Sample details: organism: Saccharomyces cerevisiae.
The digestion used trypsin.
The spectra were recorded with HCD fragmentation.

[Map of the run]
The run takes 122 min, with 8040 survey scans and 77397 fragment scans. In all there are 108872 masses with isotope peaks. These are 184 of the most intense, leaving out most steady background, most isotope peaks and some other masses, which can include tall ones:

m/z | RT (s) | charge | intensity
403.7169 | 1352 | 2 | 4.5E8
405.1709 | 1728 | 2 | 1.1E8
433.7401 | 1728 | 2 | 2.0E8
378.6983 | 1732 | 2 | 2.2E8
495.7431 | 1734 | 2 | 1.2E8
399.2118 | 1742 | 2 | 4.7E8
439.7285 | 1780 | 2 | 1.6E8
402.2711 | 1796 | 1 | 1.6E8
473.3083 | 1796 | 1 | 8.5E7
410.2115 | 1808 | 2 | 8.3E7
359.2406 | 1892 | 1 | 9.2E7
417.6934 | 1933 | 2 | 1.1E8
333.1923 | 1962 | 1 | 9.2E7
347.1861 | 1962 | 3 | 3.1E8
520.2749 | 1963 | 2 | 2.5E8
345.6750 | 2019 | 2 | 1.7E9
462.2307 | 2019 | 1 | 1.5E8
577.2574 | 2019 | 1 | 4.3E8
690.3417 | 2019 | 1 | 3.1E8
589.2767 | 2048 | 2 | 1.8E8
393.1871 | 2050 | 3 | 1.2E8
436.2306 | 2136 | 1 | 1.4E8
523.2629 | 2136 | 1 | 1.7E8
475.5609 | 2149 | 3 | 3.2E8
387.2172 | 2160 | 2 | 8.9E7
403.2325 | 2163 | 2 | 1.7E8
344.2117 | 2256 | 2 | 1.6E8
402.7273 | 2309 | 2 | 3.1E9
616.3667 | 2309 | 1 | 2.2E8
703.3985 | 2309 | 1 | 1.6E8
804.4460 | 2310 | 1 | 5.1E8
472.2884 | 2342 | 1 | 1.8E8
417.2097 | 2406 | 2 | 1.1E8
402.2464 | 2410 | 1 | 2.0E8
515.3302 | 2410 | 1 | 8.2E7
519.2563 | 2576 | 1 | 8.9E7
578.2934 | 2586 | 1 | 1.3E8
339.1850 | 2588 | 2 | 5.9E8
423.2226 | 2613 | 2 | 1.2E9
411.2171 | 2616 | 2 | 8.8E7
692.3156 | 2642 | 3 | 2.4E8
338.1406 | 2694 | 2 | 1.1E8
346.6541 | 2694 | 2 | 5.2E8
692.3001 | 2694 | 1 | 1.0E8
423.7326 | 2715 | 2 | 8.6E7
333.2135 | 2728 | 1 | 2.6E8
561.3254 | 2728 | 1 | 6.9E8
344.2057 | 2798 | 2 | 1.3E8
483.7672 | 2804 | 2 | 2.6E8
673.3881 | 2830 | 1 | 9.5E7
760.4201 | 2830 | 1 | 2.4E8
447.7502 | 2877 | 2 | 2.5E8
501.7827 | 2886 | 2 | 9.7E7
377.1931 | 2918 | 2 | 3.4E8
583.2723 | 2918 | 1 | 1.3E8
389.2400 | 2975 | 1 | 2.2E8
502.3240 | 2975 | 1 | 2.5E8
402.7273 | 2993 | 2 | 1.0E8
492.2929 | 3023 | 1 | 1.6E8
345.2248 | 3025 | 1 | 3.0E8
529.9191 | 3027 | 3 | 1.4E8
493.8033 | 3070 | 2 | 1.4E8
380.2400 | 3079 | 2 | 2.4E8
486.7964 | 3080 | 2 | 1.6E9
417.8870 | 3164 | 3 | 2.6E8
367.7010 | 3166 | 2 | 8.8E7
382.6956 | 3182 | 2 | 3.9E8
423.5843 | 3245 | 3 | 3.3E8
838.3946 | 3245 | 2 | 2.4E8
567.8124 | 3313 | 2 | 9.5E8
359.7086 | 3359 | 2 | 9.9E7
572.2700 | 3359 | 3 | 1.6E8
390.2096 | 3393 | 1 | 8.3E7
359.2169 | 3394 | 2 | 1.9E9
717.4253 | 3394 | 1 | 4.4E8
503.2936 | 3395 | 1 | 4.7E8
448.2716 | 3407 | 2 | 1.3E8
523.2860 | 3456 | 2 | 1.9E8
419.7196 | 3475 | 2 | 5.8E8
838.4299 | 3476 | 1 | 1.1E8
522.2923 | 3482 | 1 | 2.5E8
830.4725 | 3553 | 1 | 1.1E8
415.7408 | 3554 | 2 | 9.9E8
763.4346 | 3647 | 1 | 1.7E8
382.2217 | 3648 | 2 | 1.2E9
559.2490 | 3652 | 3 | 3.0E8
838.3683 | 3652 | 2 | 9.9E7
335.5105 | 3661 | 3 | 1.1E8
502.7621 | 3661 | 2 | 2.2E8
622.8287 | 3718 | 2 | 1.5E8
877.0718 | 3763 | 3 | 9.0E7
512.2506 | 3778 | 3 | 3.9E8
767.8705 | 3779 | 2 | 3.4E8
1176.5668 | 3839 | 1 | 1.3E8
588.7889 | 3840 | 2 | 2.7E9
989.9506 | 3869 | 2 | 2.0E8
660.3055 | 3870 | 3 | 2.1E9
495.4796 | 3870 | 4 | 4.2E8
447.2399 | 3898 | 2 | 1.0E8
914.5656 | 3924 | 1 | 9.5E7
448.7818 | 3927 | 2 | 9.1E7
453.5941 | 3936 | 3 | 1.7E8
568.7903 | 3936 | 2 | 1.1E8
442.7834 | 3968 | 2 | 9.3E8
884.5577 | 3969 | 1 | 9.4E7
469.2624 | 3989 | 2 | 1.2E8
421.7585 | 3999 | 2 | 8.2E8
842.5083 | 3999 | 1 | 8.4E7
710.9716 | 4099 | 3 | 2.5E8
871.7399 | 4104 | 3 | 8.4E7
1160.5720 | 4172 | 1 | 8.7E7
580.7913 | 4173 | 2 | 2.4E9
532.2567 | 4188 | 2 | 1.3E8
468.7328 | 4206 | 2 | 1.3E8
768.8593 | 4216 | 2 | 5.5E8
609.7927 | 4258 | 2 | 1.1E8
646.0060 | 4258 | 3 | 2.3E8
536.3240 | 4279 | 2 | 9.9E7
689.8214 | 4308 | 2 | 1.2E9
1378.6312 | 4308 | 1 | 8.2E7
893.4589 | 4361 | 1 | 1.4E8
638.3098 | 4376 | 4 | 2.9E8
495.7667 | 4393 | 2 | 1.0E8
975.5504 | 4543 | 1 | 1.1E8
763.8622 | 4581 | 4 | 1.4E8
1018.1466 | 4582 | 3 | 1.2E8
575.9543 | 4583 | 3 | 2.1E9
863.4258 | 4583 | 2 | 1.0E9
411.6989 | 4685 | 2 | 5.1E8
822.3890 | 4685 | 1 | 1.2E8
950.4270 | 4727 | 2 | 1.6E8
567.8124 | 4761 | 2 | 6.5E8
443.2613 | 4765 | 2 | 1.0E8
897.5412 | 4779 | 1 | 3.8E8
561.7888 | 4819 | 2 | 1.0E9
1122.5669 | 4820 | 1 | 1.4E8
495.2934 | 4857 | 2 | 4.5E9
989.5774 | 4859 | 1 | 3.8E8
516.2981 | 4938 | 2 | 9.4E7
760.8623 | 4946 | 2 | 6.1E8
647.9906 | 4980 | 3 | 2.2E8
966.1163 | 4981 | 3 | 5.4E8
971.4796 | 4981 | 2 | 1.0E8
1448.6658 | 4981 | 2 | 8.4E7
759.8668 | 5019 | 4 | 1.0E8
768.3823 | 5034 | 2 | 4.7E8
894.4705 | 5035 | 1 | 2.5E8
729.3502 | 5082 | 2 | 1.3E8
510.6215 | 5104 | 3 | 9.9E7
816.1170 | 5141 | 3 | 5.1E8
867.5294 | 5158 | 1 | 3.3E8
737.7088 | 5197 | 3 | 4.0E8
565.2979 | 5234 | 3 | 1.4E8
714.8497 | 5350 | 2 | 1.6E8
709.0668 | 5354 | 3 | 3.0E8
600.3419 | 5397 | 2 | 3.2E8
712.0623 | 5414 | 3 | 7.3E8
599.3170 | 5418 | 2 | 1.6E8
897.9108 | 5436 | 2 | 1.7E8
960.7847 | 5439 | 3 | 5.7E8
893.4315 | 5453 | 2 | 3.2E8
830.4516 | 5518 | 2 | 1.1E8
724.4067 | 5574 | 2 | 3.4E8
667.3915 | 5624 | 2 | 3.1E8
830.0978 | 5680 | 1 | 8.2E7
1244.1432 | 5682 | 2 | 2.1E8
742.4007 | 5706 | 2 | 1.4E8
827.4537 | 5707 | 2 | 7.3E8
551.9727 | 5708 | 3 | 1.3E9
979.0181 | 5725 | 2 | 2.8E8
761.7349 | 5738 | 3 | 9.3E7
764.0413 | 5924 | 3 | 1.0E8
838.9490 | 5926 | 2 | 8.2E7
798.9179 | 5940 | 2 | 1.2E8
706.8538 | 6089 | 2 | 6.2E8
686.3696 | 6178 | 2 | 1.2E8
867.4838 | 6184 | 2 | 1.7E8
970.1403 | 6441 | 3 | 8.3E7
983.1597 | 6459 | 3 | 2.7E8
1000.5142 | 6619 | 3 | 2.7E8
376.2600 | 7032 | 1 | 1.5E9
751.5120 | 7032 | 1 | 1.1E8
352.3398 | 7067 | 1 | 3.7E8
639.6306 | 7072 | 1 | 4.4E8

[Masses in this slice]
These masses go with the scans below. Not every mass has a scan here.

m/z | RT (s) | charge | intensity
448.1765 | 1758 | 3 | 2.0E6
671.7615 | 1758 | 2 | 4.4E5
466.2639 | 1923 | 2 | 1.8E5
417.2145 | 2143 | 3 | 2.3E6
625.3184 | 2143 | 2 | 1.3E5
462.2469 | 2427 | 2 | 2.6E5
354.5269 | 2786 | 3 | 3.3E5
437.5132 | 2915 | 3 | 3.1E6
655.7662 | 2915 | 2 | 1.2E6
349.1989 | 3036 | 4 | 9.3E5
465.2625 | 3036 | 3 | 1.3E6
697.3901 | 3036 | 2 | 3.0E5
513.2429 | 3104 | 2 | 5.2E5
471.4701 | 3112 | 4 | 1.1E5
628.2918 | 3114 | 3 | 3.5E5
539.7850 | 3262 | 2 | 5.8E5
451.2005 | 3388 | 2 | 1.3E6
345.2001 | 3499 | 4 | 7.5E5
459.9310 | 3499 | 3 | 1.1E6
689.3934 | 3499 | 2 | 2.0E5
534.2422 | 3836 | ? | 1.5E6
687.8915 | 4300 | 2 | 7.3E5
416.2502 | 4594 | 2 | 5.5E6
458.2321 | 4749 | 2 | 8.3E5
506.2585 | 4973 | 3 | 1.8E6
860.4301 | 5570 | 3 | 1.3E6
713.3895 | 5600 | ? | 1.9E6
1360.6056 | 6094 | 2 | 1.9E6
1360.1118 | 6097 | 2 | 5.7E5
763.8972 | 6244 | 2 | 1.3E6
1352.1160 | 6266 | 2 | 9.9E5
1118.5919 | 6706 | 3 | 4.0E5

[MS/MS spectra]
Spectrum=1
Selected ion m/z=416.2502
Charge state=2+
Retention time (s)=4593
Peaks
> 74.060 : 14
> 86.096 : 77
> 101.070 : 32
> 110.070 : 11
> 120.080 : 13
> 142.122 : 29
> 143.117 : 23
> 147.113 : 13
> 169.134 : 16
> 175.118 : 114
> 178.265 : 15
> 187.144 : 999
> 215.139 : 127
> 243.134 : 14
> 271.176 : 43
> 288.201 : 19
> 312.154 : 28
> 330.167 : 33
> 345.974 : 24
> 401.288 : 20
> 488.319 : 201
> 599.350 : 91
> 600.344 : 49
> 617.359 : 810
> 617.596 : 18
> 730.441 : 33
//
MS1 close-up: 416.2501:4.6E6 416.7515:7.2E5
Ranking:
#1 TIESLIR - low, 50%
#2 TLESLLR - low, 50%
These differ only by I and L, which have the same mass.
Assignments for the leading candidate: {"187.144": "a2", "617.359": "y5", "488.319": "y4", "215.139": "b2", "175.118": "y1", "599.350": "y5-H2O", "86.096": "L/I immonium", "271.176": "y2-NH3", "330.167": "internal IES", "730.441": "y6", "312.154": "internal IES-H2O", "401.288": "y3", "288.201": "y2", "74.060": "a1", "243.134": "internal IE"}

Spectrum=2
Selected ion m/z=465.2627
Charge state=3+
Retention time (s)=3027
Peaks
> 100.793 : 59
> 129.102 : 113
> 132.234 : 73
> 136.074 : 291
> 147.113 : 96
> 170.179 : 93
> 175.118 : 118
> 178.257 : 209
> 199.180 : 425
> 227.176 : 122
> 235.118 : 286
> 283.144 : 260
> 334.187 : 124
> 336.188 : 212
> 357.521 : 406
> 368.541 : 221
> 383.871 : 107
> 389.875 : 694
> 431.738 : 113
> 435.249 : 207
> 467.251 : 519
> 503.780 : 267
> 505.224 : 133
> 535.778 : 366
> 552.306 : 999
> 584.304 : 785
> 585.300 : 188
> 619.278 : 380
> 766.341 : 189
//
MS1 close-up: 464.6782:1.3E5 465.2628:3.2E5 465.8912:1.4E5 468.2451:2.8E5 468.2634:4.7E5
Ranking:
#1 LLPHASRPIM[Oxidation]SR - high, 90%
Assignments: {"552.306": "y10-CH4SO++", "584.304": "y10++", "389.875": "y10+++", "467.251": "y8++", "199.180": "a2", "357.521": "y9+++", "535.778": "y9++", "503.780": "y9-CH4SO++", "435.249": "y8-CH4SO++", "227.176": "b2", "175.118": "y1", "431.738": "y7++"}

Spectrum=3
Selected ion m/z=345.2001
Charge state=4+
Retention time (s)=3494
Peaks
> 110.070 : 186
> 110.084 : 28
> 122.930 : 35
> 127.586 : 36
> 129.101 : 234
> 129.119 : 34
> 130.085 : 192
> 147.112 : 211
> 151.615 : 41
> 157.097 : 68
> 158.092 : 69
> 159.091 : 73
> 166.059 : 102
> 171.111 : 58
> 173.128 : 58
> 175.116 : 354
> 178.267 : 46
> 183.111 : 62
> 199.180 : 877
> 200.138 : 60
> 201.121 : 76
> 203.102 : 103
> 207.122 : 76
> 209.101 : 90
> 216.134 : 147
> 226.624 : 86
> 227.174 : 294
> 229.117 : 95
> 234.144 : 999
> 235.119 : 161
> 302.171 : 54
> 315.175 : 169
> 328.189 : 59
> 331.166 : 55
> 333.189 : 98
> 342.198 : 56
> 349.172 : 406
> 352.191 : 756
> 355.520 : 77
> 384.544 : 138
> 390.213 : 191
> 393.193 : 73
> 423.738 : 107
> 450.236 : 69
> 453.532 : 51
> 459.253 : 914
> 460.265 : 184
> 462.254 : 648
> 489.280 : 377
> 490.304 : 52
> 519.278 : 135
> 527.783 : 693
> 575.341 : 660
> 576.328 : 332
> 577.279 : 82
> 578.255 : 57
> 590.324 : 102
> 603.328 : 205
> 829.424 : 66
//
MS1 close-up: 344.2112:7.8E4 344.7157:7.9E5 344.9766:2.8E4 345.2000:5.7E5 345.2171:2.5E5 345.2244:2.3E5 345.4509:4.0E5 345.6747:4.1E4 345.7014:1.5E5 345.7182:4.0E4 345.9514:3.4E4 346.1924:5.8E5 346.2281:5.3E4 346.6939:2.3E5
Compared with scan 2, the neutral mass is about 15.99 Da lighter. The peaks in common include that scan's b2 and y1. Shifted by that mass, divided by the ion's charge: scan 2's y7++ to 423.738, y8++ to 459.253, y9++ to 527.783, y9+++ to 352.191, y10+++ to 384.544.
Ranking:
#1 LLPHASRPIMSR - very high, 99%
Assignments: {"459.253": "y8++", "199.180": "a2", "352.191": "y9+++", "527.783": "y9++", "175.116": "y1", "227.174": "b2", "603.328": "y5", "110.070": "H immonium", "315.175": "internal ASR", "235.119": "internal PH", "384.544": "y10+++", "519.278": "y9-NH3++", "423.738": "y7++", "207.122": "internal PH-CO", "393.193": "y3", "158.092": "y1-NH3", "829.424": "y7-NH3", "302.171": "y5++"}

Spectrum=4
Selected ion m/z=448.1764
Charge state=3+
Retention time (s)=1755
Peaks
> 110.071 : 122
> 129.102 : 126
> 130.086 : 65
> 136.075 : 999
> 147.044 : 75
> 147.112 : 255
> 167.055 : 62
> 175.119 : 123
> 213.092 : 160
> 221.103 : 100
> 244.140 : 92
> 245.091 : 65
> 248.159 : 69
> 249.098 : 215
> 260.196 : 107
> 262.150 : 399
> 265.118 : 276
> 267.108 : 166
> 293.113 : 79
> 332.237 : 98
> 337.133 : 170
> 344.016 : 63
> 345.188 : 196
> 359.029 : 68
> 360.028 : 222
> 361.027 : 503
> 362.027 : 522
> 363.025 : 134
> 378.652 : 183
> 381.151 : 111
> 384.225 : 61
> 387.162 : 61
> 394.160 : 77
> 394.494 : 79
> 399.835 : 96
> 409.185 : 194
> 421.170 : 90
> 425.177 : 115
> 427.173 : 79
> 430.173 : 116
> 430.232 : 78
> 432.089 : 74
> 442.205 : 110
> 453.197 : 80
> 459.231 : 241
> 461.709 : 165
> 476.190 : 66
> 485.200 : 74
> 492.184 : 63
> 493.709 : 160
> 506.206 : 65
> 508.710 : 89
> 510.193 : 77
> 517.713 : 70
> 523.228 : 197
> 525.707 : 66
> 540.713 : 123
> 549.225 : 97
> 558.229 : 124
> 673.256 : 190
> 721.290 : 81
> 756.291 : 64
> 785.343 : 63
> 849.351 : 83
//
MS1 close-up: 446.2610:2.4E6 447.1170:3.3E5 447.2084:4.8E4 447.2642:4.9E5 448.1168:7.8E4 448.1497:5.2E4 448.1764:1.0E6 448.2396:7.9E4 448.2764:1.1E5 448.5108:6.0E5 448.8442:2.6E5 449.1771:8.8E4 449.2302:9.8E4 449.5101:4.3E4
Ranking:
#1 YEHQDM[Oxidation]NM[Oxidation]SR - very high, 99%
Assignments: {"136.075": "Y immonium", "262.150": "y2", "265.118": "a2", "459.231": "y4-CH4SO", "523.228": "y4", "345.188": "y3-CH4SO", "409.185": "y3", "673.256": "b5", "337.133": "b5++", "493.709": "y8-CH4SO++", "558.229": "b4", "175.119": "y1", "110.071": "H immonium", "430.173": "b3", "381.151": "internal HQD", "244.140": "y2-H2O", "849.351": "y7-CH4SO", "721.290": "y6-CH4SO", "293.113": "b2", "510.193": "internal EHQD", "525.707": "y8++", "506.206": "y4-NH3", "756.291": "b6-CH4SO"}

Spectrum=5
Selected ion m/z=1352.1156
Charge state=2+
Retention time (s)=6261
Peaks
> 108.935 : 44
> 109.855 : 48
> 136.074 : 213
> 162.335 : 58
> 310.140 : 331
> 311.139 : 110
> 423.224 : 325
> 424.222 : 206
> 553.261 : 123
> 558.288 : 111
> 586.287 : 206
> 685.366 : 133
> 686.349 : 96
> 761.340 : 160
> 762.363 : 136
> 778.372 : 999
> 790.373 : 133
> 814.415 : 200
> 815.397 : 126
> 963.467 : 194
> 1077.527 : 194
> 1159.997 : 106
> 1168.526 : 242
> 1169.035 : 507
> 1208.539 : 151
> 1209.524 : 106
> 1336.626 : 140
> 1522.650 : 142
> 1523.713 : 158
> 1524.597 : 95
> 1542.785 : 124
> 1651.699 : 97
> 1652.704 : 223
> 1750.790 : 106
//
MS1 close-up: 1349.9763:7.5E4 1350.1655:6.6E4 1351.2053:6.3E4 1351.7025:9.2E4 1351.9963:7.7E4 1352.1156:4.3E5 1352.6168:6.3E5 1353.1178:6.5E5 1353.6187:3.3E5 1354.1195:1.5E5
Ranking:
#1 GFYPPDIYVEWQMNGQPQENYK - high, 90%
Assignments: {"778.372": "y6", "1169.035": "y19++ iso1", "310.140": "internal PPD", "423.224": "internal PPDI", "1168.526": "y19++", "136.074": "Y immonium", "586.287": "internal PPDIY", "424.222": "y3", "963.467": "y8", "761.340": "y6-NH3", "1208.539": "y10", "1522.650": "y12", "790.373": "b7", "553.261": "y4", "311.139": "internal FY", "1750.790": "y14", "1651.699": "y13"}

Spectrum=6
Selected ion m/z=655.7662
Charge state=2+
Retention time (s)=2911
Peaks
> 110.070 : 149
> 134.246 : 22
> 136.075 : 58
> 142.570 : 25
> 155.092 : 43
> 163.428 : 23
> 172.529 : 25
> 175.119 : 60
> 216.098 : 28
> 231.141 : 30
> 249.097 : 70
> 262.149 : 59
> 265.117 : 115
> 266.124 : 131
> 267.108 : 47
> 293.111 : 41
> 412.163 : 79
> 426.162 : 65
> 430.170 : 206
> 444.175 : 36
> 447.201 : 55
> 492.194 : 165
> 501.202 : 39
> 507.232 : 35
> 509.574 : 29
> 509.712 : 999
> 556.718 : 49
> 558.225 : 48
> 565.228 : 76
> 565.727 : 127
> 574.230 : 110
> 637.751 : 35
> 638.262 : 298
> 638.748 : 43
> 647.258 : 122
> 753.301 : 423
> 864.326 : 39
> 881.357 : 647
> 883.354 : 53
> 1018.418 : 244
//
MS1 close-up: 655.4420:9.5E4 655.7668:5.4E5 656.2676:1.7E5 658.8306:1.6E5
Relative to scan 4, the neutral mass is about 31.99 Da lighter. The peaks in common include scan 4's b2, b3, b4, y1 and y2. Shifted by that mass, divided by the ion's charge: that scan's y8++ to 509.712.
Ranking:
#1 YEHQDMNMSR - very high, 99%
Assignments: {"509.712": "y8++", "881.357": "y7", "753.301": "y6", "638.262": "y5", "1018.418": "y8", "430.170": "b3", "110.070": "H immonium", "266.124": "internal HQ", "565.727": "y9-NH3++", "647.258": "precursor-NH3++", "265.117": "a2", "574.230": "y9++", "412.163": "b3-H2O", "565.228": "y9-H2O++", "249.097": "internal EH-H2O", "175.119": "y1", "262.149": "y2", "136.075": "Y immonium", "558.225": "b4", "267.108": "internal EH", "293.111": "b2", "501.202": "y8-NH3++", "864.326": "y7-NH3", "507.232": "y4"}

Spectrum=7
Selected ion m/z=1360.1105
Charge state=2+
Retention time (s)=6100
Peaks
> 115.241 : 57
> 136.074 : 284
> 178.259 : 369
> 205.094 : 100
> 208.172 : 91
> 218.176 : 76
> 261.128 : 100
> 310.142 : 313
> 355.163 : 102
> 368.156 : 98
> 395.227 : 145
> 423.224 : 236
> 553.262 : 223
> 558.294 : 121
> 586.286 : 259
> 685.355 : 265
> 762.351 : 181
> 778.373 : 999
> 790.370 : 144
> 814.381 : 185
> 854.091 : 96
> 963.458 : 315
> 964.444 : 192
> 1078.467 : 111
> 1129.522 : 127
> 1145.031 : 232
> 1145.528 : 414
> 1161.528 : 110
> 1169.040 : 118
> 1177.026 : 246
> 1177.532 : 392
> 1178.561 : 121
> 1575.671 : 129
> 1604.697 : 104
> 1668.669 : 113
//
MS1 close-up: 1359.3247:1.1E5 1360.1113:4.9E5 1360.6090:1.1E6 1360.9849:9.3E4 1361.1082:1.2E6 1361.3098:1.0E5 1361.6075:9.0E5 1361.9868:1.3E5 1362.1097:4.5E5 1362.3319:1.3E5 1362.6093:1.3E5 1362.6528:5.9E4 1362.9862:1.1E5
Relative to scan 5, the neutral mass is about 15.99 Da heavier. Shared peaks include scan 5's b7, y4, y6 and y8.
Ranking:
#1 GFYPPDIYVEWQM[Oxidation]NGQPQENYK - high, 90%
Assignments: {"778.373": "y6", "963.458": "y8", "136.074": "Y immonium", "685.355": "internal PPDIYV", "586.286": "internal PPDIY", "423.224": "internal PPDI", "553.262": "y4", "790.370": "b7", "355.163": "internal PQE", "205.094": "b2", "368.156": "b3"}

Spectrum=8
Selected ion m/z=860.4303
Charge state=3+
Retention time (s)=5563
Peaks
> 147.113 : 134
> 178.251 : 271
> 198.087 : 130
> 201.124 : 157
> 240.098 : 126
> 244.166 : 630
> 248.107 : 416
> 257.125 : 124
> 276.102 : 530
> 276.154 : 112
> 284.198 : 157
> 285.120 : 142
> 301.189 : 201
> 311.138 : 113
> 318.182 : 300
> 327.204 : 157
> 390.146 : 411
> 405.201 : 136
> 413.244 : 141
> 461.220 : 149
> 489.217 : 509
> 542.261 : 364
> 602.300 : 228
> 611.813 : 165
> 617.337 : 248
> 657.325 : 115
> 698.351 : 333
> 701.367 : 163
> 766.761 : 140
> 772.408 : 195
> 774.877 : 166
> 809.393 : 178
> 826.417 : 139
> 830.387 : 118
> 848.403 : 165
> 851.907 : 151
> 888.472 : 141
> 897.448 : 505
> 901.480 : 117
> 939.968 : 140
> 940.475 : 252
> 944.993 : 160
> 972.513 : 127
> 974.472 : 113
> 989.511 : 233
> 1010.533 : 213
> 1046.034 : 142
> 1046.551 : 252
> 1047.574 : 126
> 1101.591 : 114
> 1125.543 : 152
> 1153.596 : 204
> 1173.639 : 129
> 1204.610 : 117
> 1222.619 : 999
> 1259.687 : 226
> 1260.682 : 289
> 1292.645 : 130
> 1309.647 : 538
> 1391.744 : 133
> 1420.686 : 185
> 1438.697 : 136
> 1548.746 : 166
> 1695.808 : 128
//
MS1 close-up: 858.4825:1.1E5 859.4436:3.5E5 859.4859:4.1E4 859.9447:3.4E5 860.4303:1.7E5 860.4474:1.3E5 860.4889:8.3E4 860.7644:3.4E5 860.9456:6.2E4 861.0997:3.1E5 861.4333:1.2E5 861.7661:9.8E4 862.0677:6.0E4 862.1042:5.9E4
Ranking:
#1 TC[+71.0371]NVLVAIEQQSPDIAQGVHEEK - high, 90%
Assignments: {"1222.619": "y11", "1309.647": "y12", "276.102": "b2", "489.217": "b4", "897.448": "y8", "248.107": "a2", "390.146": "b3", "542.261": "y4", "698.351": "y6", "940.475": "y17++ iso1", "989.511": "y18++", "602.300": "b5", "1010.533": "y9", "772.408": "b7", "1420.686": "y13-NH3", "809.393": "y7-NH3", "774.877": "y14-NH3++", "1548.746": "y14-NH3", "611.813": "y11++", "701.367": "b6", "284.198": "internal LVA", "327.204": "internal NVL", "1125.543": "y10", "461.220": "a4", "1046.034": "y19++", "413.244": "internal VAIE", "939.968": "y17++", "826.417": "y7", "405.201": "y3", "147.113": "y1", "257.125": "internal QQ", "1204.610": "y11-H2O", "276.154": "y2"}

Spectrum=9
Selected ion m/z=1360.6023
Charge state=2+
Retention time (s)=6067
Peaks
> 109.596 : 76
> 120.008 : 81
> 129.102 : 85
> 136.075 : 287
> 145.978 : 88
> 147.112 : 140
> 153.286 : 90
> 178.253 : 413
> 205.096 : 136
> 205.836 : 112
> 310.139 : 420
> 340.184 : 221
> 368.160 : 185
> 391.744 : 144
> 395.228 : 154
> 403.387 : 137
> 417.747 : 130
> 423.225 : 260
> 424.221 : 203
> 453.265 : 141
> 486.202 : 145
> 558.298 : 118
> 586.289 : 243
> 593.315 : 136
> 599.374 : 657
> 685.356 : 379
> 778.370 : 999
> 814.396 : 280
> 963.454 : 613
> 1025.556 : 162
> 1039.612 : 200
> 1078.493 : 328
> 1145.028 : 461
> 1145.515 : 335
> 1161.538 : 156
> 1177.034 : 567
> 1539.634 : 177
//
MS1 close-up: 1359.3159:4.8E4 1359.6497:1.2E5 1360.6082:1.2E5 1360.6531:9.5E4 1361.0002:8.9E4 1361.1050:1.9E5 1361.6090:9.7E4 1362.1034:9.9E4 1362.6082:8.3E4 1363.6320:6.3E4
Against scan 7, the neutral mass is about 0.98 Da heavier. The peaks in common include scan 7's b2, b3, y6 and y8.
Ranking:
#1 GFYPPDIYVEWQM[Oxidation]N[Deamidated]GQPQENYK - high, 90%
Assignments: {"778.370": "y6", "963.454": "y8", "1177.034": "y19++", "1145.028": "y19-CH4SO++", "310.139": "internal PPD", "685.356": "internal PPDIYV", "1078.493": "y9", "136.075": "Y immonium", "423.225": "internal PPDI", "586.289": "internal PPDIY", "424.221": "y3", "368.160": "b3", "1539.634": "y12", "147.112": "y1", "205.096": "b2", "129.102": "y1-H2O"}

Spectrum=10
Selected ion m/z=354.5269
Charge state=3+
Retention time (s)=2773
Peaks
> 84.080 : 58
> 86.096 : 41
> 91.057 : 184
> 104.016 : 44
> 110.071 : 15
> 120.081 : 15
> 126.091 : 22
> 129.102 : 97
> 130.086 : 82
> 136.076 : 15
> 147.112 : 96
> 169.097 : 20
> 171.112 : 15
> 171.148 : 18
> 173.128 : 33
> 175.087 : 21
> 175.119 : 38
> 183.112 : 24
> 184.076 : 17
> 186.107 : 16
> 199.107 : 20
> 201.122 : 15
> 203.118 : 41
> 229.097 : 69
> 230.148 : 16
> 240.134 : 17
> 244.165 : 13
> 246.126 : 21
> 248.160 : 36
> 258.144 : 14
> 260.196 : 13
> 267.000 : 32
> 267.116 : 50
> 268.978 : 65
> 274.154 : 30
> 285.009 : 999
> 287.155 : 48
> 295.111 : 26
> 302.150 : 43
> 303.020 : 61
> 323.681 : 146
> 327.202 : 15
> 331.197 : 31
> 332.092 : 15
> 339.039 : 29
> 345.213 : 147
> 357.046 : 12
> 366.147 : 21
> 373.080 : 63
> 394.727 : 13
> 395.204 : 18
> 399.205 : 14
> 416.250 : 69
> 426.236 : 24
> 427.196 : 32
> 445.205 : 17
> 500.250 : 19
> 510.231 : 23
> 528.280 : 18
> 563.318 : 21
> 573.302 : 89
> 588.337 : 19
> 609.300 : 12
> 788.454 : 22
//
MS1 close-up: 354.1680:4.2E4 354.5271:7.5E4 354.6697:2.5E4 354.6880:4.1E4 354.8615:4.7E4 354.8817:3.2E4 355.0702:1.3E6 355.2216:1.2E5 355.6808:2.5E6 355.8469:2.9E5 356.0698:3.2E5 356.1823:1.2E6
Ranking:
#1 C[+71.0371]VSIEKPSK - high, 90%
Assignments: {"129.102": "y1-H2O", "147.112": "y1", "130.086": "y1-NH3", "84.080": "K-NH3 immonium", "86.096": "L/I immonium", "331.197": "y3", "788.454": "y7", "246.126": "a2", "588.337": "y5", "230.148": "y4++", "394.727": "y7++"}

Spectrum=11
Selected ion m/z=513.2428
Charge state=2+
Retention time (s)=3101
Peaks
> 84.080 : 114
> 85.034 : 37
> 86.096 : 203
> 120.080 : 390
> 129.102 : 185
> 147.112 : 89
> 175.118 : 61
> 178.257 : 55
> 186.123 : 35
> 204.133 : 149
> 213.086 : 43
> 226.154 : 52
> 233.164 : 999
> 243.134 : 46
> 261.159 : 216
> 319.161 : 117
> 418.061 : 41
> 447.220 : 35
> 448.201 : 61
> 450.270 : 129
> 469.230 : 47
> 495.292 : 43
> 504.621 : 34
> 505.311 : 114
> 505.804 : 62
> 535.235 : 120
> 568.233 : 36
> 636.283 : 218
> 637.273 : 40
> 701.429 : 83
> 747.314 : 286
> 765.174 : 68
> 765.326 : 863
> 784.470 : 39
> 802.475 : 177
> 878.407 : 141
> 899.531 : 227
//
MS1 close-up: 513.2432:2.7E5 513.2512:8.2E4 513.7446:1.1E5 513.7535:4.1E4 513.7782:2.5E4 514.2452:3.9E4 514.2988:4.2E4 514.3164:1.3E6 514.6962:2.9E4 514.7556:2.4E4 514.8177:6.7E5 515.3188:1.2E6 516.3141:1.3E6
Ranking:
#1 FIETSEDGK - very high, 99%
Assignments: {"233.164": "a2", "765.326": "y7", "120.080": "F immonium", "747.314": "y7-H2O", "636.283": "y6", "261.159": "b2", "86.096": "L/I immonium", "129.102": "y1-H2O", "204.133": "y2", "878.407": "y8", "535.235": "y5", "319.161": "y3", "84.080": "K-NH3 immonium", "147.112": "y1", "448.201": "y4", "243.134": "internal IE", "186.123": "y2-H2O"}

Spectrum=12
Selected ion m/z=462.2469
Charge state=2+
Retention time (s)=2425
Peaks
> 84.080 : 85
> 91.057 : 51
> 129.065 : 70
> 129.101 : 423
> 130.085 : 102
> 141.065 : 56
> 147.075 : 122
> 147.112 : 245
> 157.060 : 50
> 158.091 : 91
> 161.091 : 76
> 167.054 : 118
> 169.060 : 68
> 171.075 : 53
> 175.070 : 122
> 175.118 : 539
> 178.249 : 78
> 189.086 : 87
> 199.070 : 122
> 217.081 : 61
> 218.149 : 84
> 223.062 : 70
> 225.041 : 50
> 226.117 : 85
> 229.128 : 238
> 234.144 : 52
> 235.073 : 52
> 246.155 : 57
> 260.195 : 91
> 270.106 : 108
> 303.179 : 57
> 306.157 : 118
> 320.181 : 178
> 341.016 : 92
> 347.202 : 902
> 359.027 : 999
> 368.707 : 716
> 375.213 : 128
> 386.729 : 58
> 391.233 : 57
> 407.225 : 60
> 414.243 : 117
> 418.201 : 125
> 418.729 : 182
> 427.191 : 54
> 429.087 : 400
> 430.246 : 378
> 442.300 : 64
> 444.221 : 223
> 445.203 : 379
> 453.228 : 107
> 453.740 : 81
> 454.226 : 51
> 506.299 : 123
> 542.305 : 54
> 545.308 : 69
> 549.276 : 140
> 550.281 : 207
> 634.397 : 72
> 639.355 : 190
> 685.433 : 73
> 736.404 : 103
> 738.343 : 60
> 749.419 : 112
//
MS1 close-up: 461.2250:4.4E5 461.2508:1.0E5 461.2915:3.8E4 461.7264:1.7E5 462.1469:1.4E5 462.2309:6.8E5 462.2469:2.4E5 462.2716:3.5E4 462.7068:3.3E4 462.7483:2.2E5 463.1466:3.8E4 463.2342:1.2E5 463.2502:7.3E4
Ranking:
#1 SSDKVM[Oxidation]LK - very high, 99%
Assignments: {"129.101": "y1-H2O", "430.246": "precursor-CH4SO++", "147.112": "y1", "418.729": "y7++", "375.213": "y6++", "506.299": "y4", "147.075": "a2", "175.070": "b2", "749.419": "y6", "130.085": "y1-NH3", "260.195": "y2", "84.080": "K-NH3 immonium", "634.397": "y5", "442.300": "y4-CH4SO", "386.729": "y7-CH4SO++", "157.060": "b2-H2O"}

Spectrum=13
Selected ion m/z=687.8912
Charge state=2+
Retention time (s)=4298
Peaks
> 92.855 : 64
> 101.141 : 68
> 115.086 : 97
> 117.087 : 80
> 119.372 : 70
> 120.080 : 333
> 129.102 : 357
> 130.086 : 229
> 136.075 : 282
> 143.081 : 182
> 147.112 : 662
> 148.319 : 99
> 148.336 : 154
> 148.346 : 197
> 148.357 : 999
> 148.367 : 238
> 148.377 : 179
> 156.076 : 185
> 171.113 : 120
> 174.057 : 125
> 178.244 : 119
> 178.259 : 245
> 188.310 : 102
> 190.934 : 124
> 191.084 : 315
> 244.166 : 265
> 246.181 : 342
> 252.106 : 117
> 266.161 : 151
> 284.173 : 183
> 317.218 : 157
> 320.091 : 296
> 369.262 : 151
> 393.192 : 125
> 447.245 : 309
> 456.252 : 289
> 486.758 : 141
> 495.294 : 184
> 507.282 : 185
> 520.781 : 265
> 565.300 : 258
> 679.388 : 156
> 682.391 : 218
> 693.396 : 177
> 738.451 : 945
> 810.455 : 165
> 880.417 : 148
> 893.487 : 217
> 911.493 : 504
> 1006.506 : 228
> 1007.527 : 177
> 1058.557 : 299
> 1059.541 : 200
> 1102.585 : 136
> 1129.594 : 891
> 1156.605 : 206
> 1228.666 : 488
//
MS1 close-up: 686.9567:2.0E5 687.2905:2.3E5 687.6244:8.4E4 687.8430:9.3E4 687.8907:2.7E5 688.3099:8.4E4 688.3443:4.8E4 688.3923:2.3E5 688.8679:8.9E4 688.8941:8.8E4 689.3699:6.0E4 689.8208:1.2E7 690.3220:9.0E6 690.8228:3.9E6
Ranking:
#1 LVRPTDGATFAVK - very high, 99%
Assignments: {"1129.594": "b11", "147.112": "y1", "911.493": "b9", "1228.666": "b12", "129.102": "y1-H2O", "246.181": "y2", "120.080": "F immonium", "447.245": "b9-H2O++", "1058.557": "b10", "456.252": "b9++", "520.781": "b10-H2O++", "565.300": "b11++", "130.086": "y1-NH3", "1006.506": "y10", "682.391": "b6", "893.487": "b9-H2O", "693.396": "y7", "810.455": "b8", "317.218": "y3", "679.388": "precursor-NH3++", "369.262": "b3", "171.113": "internal AV"}

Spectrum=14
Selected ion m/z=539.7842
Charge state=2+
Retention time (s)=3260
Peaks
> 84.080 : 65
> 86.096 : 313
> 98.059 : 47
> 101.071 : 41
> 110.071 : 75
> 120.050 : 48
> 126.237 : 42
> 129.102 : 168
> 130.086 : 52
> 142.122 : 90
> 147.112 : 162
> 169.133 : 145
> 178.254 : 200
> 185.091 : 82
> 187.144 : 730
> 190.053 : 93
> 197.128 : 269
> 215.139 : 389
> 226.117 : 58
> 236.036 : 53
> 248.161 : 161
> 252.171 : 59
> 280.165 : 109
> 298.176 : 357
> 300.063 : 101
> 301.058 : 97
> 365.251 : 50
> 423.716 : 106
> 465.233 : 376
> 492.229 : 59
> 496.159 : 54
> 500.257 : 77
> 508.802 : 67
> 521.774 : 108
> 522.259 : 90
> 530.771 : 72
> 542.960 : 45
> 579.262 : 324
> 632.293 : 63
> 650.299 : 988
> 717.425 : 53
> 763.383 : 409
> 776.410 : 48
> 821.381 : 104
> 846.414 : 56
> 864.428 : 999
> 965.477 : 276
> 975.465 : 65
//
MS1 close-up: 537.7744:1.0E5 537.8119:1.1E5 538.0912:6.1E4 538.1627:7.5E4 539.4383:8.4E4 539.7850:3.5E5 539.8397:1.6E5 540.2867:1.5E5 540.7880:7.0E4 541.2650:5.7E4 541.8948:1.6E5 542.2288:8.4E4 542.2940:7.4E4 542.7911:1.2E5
Ranking:
#1 LTTIASN[Deamidated]ETK - high, 95%
Assignments: {"864.428": "y8", "650.299": "y6", "187.144": "a2", "763.383": "y7", "215.139": "b2", "298.176": "b3-H2O", "579.262": "y5", "86.096": "L/I immonium", "965.477": "y9", "197.128": "b2-H2O", "129.102": "y1-H2O", "147.112": "y1", "248.161": "y2", "423.716": "y8-H2O++", "84.080": "K-NH3 immonium", "632.293": "y6-H2O", "492.229": "y4", "846.414": "y8-H2O", "130.086": "y1-NH3"}

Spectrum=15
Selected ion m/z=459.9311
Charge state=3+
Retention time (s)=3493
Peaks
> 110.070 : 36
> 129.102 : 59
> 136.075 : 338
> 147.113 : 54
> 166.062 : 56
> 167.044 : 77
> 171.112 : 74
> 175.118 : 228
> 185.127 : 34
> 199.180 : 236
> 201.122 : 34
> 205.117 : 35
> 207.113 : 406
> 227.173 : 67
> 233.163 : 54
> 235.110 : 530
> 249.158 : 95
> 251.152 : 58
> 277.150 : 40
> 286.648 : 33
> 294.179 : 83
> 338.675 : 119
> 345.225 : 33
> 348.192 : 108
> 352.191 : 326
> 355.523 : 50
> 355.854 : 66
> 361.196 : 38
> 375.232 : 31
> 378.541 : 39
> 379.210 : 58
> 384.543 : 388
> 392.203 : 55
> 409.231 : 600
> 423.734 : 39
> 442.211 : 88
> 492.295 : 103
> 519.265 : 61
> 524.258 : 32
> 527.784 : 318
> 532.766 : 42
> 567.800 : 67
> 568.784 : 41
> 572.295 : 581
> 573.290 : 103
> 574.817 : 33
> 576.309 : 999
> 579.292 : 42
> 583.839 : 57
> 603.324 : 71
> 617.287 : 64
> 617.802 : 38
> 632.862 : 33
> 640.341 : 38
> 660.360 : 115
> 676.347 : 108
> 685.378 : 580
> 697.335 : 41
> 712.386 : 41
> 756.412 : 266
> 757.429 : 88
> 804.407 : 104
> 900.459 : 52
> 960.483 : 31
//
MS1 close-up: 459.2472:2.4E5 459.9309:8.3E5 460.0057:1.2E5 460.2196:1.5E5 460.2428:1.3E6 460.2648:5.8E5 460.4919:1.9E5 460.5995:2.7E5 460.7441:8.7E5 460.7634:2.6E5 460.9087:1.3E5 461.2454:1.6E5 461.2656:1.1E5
The same neutral mass as scan 3, in a different charge state and at about the same time. Shared peaks include that scan's b2, y1, y5, y7++, y9++, y9+++ and y10+++.
Ranking:
#1 LLPHASRPIMSR - very high, 99%
Assignments: {"576.309": "y10++", "384.543": "y10+++", "352.191": "y9+++", "527.784": "y9++", "199.180": "a2", "175.118": "y1", "603.324": "y5", "227.173": "b2", "567.800": "y10-NH3++", "519.265": "y9-NH3++", "900.459": "y8-NH3", "423.734": "y7++", "110.070": "H immonium", "632.862": "y11++"}
Probably co-isolated: YAIYPHR, charge 2, m/z 460.24; its peaks: b2 235.110, b3 348.192, y3 409.231, y4 572.295, y5 685.378, y6 756.412

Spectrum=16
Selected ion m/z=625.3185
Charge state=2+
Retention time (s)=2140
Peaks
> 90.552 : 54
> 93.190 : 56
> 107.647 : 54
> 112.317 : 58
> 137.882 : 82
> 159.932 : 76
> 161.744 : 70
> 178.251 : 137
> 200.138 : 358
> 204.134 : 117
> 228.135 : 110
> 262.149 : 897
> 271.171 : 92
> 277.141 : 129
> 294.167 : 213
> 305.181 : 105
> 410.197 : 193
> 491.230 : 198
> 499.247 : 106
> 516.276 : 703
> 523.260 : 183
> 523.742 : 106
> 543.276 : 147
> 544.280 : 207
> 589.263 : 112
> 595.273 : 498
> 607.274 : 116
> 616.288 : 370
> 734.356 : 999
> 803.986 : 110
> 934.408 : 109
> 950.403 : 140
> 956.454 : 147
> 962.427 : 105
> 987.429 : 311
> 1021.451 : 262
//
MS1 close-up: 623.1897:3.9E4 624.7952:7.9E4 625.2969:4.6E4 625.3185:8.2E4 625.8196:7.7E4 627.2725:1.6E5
Ranking:
#1 HRPEVDPNTGK - high, 90%
Assignments: {"734.356": "b6", "516.276": "y5", "294.167": "b2", "277.141": "b2-NH3", "204.134": "y2", "499.247": "y5-NH3", "305.181": "y3"}

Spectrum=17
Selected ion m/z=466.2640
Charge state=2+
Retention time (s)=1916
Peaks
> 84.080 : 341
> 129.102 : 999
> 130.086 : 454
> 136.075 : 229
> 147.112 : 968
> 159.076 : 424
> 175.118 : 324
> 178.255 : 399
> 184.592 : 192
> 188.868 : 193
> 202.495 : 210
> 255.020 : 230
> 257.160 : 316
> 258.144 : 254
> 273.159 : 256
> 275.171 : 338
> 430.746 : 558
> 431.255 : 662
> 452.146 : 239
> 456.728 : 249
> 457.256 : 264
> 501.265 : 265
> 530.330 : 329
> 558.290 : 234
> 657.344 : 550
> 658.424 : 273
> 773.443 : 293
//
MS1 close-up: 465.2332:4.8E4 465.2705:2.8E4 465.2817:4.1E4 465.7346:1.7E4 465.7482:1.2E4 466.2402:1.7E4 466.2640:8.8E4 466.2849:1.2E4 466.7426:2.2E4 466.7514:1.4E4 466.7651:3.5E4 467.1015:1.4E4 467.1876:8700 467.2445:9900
Ranking:
#1 ASDKVGVQK - very high, 99%
Assignments: {"129.102": "y1-H2O", "147.112": "y1", "431.255": "y4", "430.746": "y8++", "657.344": "b7", "130.086": "y1-NH3", "159.076": "b2", "84.080": "K-NH3 immonium", "275.171": "y2", "530.330": "y5", "257.160": "y5-NH3++", "773.443": "y7", "658.424": "y6", "501.265": "b5", "457.256": "precursor-H2O++", "258.144": "y2-NH3", "558.290": "b6"}

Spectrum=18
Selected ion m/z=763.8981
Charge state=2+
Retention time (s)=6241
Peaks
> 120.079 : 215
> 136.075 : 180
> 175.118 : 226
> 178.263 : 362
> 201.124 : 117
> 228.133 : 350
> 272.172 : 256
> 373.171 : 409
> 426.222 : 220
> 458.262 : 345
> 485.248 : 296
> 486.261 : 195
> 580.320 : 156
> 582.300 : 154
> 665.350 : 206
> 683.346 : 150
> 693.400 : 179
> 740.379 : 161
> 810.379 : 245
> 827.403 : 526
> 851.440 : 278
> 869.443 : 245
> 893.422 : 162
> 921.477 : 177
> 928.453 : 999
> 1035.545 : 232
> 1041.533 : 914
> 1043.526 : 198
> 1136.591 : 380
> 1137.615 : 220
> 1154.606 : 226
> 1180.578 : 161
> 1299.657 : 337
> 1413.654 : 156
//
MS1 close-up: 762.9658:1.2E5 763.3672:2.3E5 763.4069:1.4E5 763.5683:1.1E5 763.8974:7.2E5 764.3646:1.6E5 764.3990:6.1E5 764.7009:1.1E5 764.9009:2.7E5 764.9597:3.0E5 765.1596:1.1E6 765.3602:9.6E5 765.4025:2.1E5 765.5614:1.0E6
Ranking:
#1 LGSDILTSFTMVSR - very high, 98%
Assignments: {"928.453": "y8", "1041.533": "y9", "827.403": "y7", "373.171": "b4", "1136.591": "y10-H2O", "458.262": "a5", "810.379": "y7-NH3", "1035.545": "b10", "1154.606": "y10", "175.118": "y1", "1137.615": "y10-NH3", "120.079": "F immonium", "486.261": "b5", "740.379": "y6"}

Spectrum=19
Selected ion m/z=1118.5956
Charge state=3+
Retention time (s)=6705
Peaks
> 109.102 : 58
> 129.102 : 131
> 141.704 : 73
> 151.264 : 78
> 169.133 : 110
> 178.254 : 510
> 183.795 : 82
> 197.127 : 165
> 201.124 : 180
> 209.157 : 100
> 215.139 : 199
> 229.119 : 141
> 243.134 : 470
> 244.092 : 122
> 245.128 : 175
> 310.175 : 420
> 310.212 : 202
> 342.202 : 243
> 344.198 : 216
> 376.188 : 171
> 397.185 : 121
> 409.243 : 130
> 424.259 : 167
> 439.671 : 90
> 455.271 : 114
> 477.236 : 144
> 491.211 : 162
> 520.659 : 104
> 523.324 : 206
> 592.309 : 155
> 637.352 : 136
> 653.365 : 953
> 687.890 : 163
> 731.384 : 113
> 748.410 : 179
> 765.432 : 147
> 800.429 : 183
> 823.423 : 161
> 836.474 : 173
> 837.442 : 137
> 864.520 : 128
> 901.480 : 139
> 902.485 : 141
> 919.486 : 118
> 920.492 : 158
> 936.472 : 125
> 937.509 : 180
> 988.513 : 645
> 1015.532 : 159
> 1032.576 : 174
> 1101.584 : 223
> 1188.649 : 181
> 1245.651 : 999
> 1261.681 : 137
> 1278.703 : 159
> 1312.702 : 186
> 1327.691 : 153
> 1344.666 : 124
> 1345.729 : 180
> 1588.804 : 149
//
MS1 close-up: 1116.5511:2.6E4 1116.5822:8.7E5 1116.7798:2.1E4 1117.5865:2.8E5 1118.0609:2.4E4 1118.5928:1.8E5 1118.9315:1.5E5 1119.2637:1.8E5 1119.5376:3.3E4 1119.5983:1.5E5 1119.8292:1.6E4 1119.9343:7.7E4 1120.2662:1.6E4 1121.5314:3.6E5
Ranking:
#1 EIVPVLNVNQATIFDIDQVGSLSTFPFVYK - high, 90%
Assignments: {"1245.651": "y11", "653.365": "y5", "988.513": "y8", "243.134": "b2", "310.175": "y2", "342.202": "b3", "344.198": "internal PFV", "523.324": "internal PVLNV", "310.212": "internal IVP", "215.139": "a2", "800.429": "y6", "201.124": "internal SL", "245.128": "internal FP", "376.188": "internal IFD", "197.127": "internal VP", "491.211": "internal FDID", "1278.703": "b12", "1327.691": "y12-NH3", "477.236": "internal TIFD", "902.485": "y7 iso1", "229.119": "internal DI", "901.480": "y7", "1261.681": "b12-NH3", "129.102": "y1-H2O", "409.243": "y3", "864.520": "b8", "244.092": "internal DQ", "169.133": "internal VP-CO"}

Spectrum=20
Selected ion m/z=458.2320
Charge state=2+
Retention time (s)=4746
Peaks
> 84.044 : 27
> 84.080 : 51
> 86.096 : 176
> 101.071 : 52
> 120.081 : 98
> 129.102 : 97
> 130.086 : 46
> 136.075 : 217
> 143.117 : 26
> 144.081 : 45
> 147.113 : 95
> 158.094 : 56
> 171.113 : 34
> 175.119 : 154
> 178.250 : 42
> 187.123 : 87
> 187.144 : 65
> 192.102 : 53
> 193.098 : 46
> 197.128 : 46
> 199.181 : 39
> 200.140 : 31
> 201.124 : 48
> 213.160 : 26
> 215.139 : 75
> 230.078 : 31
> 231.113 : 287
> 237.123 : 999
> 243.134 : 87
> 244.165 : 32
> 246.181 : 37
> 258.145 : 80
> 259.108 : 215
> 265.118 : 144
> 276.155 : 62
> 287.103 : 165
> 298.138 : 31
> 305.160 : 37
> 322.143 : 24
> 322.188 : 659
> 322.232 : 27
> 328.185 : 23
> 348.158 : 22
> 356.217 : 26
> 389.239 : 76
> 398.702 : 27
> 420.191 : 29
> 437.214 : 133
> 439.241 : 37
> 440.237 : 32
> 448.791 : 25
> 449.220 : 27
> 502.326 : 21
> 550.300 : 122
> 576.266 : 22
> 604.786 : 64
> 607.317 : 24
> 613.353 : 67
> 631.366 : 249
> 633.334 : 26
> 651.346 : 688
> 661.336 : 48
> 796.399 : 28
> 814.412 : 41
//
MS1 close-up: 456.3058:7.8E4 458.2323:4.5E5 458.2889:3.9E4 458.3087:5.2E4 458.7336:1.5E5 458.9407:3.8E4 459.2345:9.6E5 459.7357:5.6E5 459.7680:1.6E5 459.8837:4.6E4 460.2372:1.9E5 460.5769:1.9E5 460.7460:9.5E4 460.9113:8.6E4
Ranking:
#1 TYTIDFR - very high, 99%
Assignments: {"237.123": "a2", "651.346": "y5", "322.188": "y2", "136.075": "Y immonium", "86.096": "L/I immonium", "175.119": "y1", "265.118": "b2", "437.214": "y3", "550.300": "y4", "120.081": "F immonium", "215.139": "internal TI", "187.144": "internal TI-CO", "158.094": "y1-NH3", "197.128": "internal TI-H2O", "814.412": "y6", "305.160": "y2-NH3", "420.191": "y3-NH3", "796.399": "y6-H2O", "398.702": "y6-H2O++", "633.334": "y5-H2O", "576.266": "b5-H2O", "348.158": "b3-H2O"}

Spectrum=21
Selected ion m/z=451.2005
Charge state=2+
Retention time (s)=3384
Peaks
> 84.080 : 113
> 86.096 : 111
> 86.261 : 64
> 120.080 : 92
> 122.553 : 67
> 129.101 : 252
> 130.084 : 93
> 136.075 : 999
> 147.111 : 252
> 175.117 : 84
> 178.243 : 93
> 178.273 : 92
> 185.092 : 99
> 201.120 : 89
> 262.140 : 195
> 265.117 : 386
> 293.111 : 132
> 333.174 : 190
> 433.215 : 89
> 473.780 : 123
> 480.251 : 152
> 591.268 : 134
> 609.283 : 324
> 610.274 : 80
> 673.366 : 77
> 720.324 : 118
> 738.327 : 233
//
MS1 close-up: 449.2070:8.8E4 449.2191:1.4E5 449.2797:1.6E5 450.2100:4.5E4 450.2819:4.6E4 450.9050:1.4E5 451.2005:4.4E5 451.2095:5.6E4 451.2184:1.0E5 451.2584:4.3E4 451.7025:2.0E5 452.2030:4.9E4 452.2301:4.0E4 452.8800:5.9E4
Ranking:
#1 YEEFADK - very high, 99%
Assignments: {"136.075": "Y immonium", "265.117": "a2", "609.283": "y5", "129.101": "y1-H2O", "147.111": "y1", "738.327": "y6", "262.140": "y2", "333.174": "y3", "591.268": "y5-H2O", "293.111": "b2", "84.080": "K-NH3 immonium", "130.084": "y1-NH3", "120.080": "F immonium"}

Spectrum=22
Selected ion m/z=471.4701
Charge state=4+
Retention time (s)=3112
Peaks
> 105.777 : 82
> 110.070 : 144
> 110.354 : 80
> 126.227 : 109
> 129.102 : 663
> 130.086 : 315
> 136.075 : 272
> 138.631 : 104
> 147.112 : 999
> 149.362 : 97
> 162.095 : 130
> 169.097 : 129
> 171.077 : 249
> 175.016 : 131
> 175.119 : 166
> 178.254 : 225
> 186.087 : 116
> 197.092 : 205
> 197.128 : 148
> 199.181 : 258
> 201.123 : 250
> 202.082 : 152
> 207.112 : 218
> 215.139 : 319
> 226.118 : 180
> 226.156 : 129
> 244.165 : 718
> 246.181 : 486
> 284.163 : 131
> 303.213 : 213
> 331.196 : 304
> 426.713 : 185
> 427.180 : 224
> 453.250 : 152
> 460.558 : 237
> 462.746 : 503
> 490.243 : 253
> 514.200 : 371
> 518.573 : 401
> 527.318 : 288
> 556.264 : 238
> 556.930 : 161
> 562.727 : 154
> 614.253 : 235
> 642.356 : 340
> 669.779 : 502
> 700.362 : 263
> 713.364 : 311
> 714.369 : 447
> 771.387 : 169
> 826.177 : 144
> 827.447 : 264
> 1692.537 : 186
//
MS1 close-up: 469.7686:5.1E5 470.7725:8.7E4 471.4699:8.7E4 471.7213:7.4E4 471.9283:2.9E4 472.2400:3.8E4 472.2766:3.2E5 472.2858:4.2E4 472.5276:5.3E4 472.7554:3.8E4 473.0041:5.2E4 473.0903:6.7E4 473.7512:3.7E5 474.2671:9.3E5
Ranking:
#1 ESLC[+71.0371]REDAHEDPVSPK - high, 90%
Assignments: {"147.112": "y1", "244.165": "y2", "129.102": "y1-H2O", "518.573": "y13+++", "130.086": "y1-NH3", "331.196": "y3", "527.318": "y5", "490.243": "y9++", "556.264": "y14+++", "460.558": "y12+++", "771.387": "y7", "110.070": "H immonium", "226.156": "y2-H2O"}

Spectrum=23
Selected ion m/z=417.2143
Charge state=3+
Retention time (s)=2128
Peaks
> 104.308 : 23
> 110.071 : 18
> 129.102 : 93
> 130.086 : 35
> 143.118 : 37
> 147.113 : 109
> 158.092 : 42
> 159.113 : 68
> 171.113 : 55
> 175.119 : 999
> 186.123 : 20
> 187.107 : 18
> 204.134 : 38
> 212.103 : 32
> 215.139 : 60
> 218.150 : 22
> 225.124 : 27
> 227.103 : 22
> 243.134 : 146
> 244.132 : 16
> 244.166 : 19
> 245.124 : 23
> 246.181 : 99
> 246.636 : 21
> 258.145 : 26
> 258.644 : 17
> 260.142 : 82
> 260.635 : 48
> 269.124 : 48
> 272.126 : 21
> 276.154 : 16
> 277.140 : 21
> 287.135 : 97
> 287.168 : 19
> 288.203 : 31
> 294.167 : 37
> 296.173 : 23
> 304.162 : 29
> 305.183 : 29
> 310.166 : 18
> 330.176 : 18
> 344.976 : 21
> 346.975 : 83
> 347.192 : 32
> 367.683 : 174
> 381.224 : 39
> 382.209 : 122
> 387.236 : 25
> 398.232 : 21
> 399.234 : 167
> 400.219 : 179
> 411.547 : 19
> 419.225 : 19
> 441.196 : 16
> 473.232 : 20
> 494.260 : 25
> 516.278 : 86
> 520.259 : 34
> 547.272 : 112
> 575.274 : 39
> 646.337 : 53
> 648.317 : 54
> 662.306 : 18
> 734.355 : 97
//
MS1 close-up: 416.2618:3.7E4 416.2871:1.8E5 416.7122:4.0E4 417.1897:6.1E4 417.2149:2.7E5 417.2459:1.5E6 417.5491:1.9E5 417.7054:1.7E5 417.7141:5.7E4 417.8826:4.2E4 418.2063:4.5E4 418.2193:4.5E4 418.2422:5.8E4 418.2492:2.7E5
The same neutral mass as scan 16, at another charge and at about the same time. Recurring here: that scan's b2, b6, y2, y3 and y5.
Ranking:
#1 HRPEVDPNTGK - very high, 99%
Assignments: {"367.683": "b6++", "147.113": "y1", "734.355": "b6", "129.102": "y1-H2O", "516.278": "y5", "260.635": "b4++", "204.134": "y2", "294.167": "b2", "130.086": "y1-NH3", "520.259": "b4", "305.183": "y3", "277.140": "b2-NH3", "473.232": "b8++", "186.123": "y2-H2O", "287.168": "y3-H2O", "419.225": "y4", "310.166": "b5++", "110.071": "H immonium", "187.107": "y2-NH3", "258.644": "y5++", "276.154": "b2-H2O", "441.196": "internal PEVD"}

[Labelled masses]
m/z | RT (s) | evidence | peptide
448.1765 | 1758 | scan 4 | YEHQDM[Oxidation]NM[Oxidation]SR
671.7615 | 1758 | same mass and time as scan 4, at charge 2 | YEHQDM[Oxidation]NM[Oxidation]SR
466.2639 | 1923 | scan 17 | ASDKVGVQK
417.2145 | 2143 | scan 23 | HRPEVDPNTGK
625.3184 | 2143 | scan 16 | HRPEVDPNTGK
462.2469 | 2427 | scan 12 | SSDKVM[Oxidation]LK
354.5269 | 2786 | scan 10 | C[+71.0371]VSIEKPSK
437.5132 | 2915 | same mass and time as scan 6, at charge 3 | YEHQDMNMSR
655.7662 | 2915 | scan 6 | YEHQDMNMSR
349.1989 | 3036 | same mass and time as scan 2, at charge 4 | LLPHASRPIM[Oxidation]SR
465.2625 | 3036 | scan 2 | LLPHASRPIM[Oxidation]SR
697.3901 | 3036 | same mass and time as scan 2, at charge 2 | LLPHASRPIM[Oxidation]SR
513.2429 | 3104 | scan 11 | FIETSEDGK
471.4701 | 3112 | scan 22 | ESLC[+71.0371]REDAHEDPVSPK
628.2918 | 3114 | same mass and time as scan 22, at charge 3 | ESLC[+71.0371]REDAHEDPVSPK
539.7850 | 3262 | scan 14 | LTTIASN[Deamidated]ETK
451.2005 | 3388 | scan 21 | YEEFADK
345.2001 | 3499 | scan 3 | LLPHASRPIMSR
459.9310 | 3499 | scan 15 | LLPHASRPIMSR
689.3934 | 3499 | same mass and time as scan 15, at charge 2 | LLPHASRPIMSR
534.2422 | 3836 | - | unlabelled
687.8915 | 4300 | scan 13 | LVRPTDGATFAVK
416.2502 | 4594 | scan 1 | TIESLIR (I or L uncertain)
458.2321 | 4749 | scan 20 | TYTIDFR
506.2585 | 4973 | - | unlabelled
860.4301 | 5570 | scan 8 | TC[+71.0371]NVLVAIEQQSPDIAQGVHEEK
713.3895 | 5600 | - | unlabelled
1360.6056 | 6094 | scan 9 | GFYPPDIYVEWQM[Oxidation]N[Deamidated]GQPQENYK
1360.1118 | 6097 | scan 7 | GFYPPDIYVEWQM[Oxidation]NGQPQENYK
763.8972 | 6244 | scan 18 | LGSDILTSFTMVSR
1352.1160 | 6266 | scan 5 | GFYPPDIYVEWQMNGQPQENYK
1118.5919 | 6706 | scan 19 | EIVPVLNVNQATIFDIDQVGSLSTFPFVYK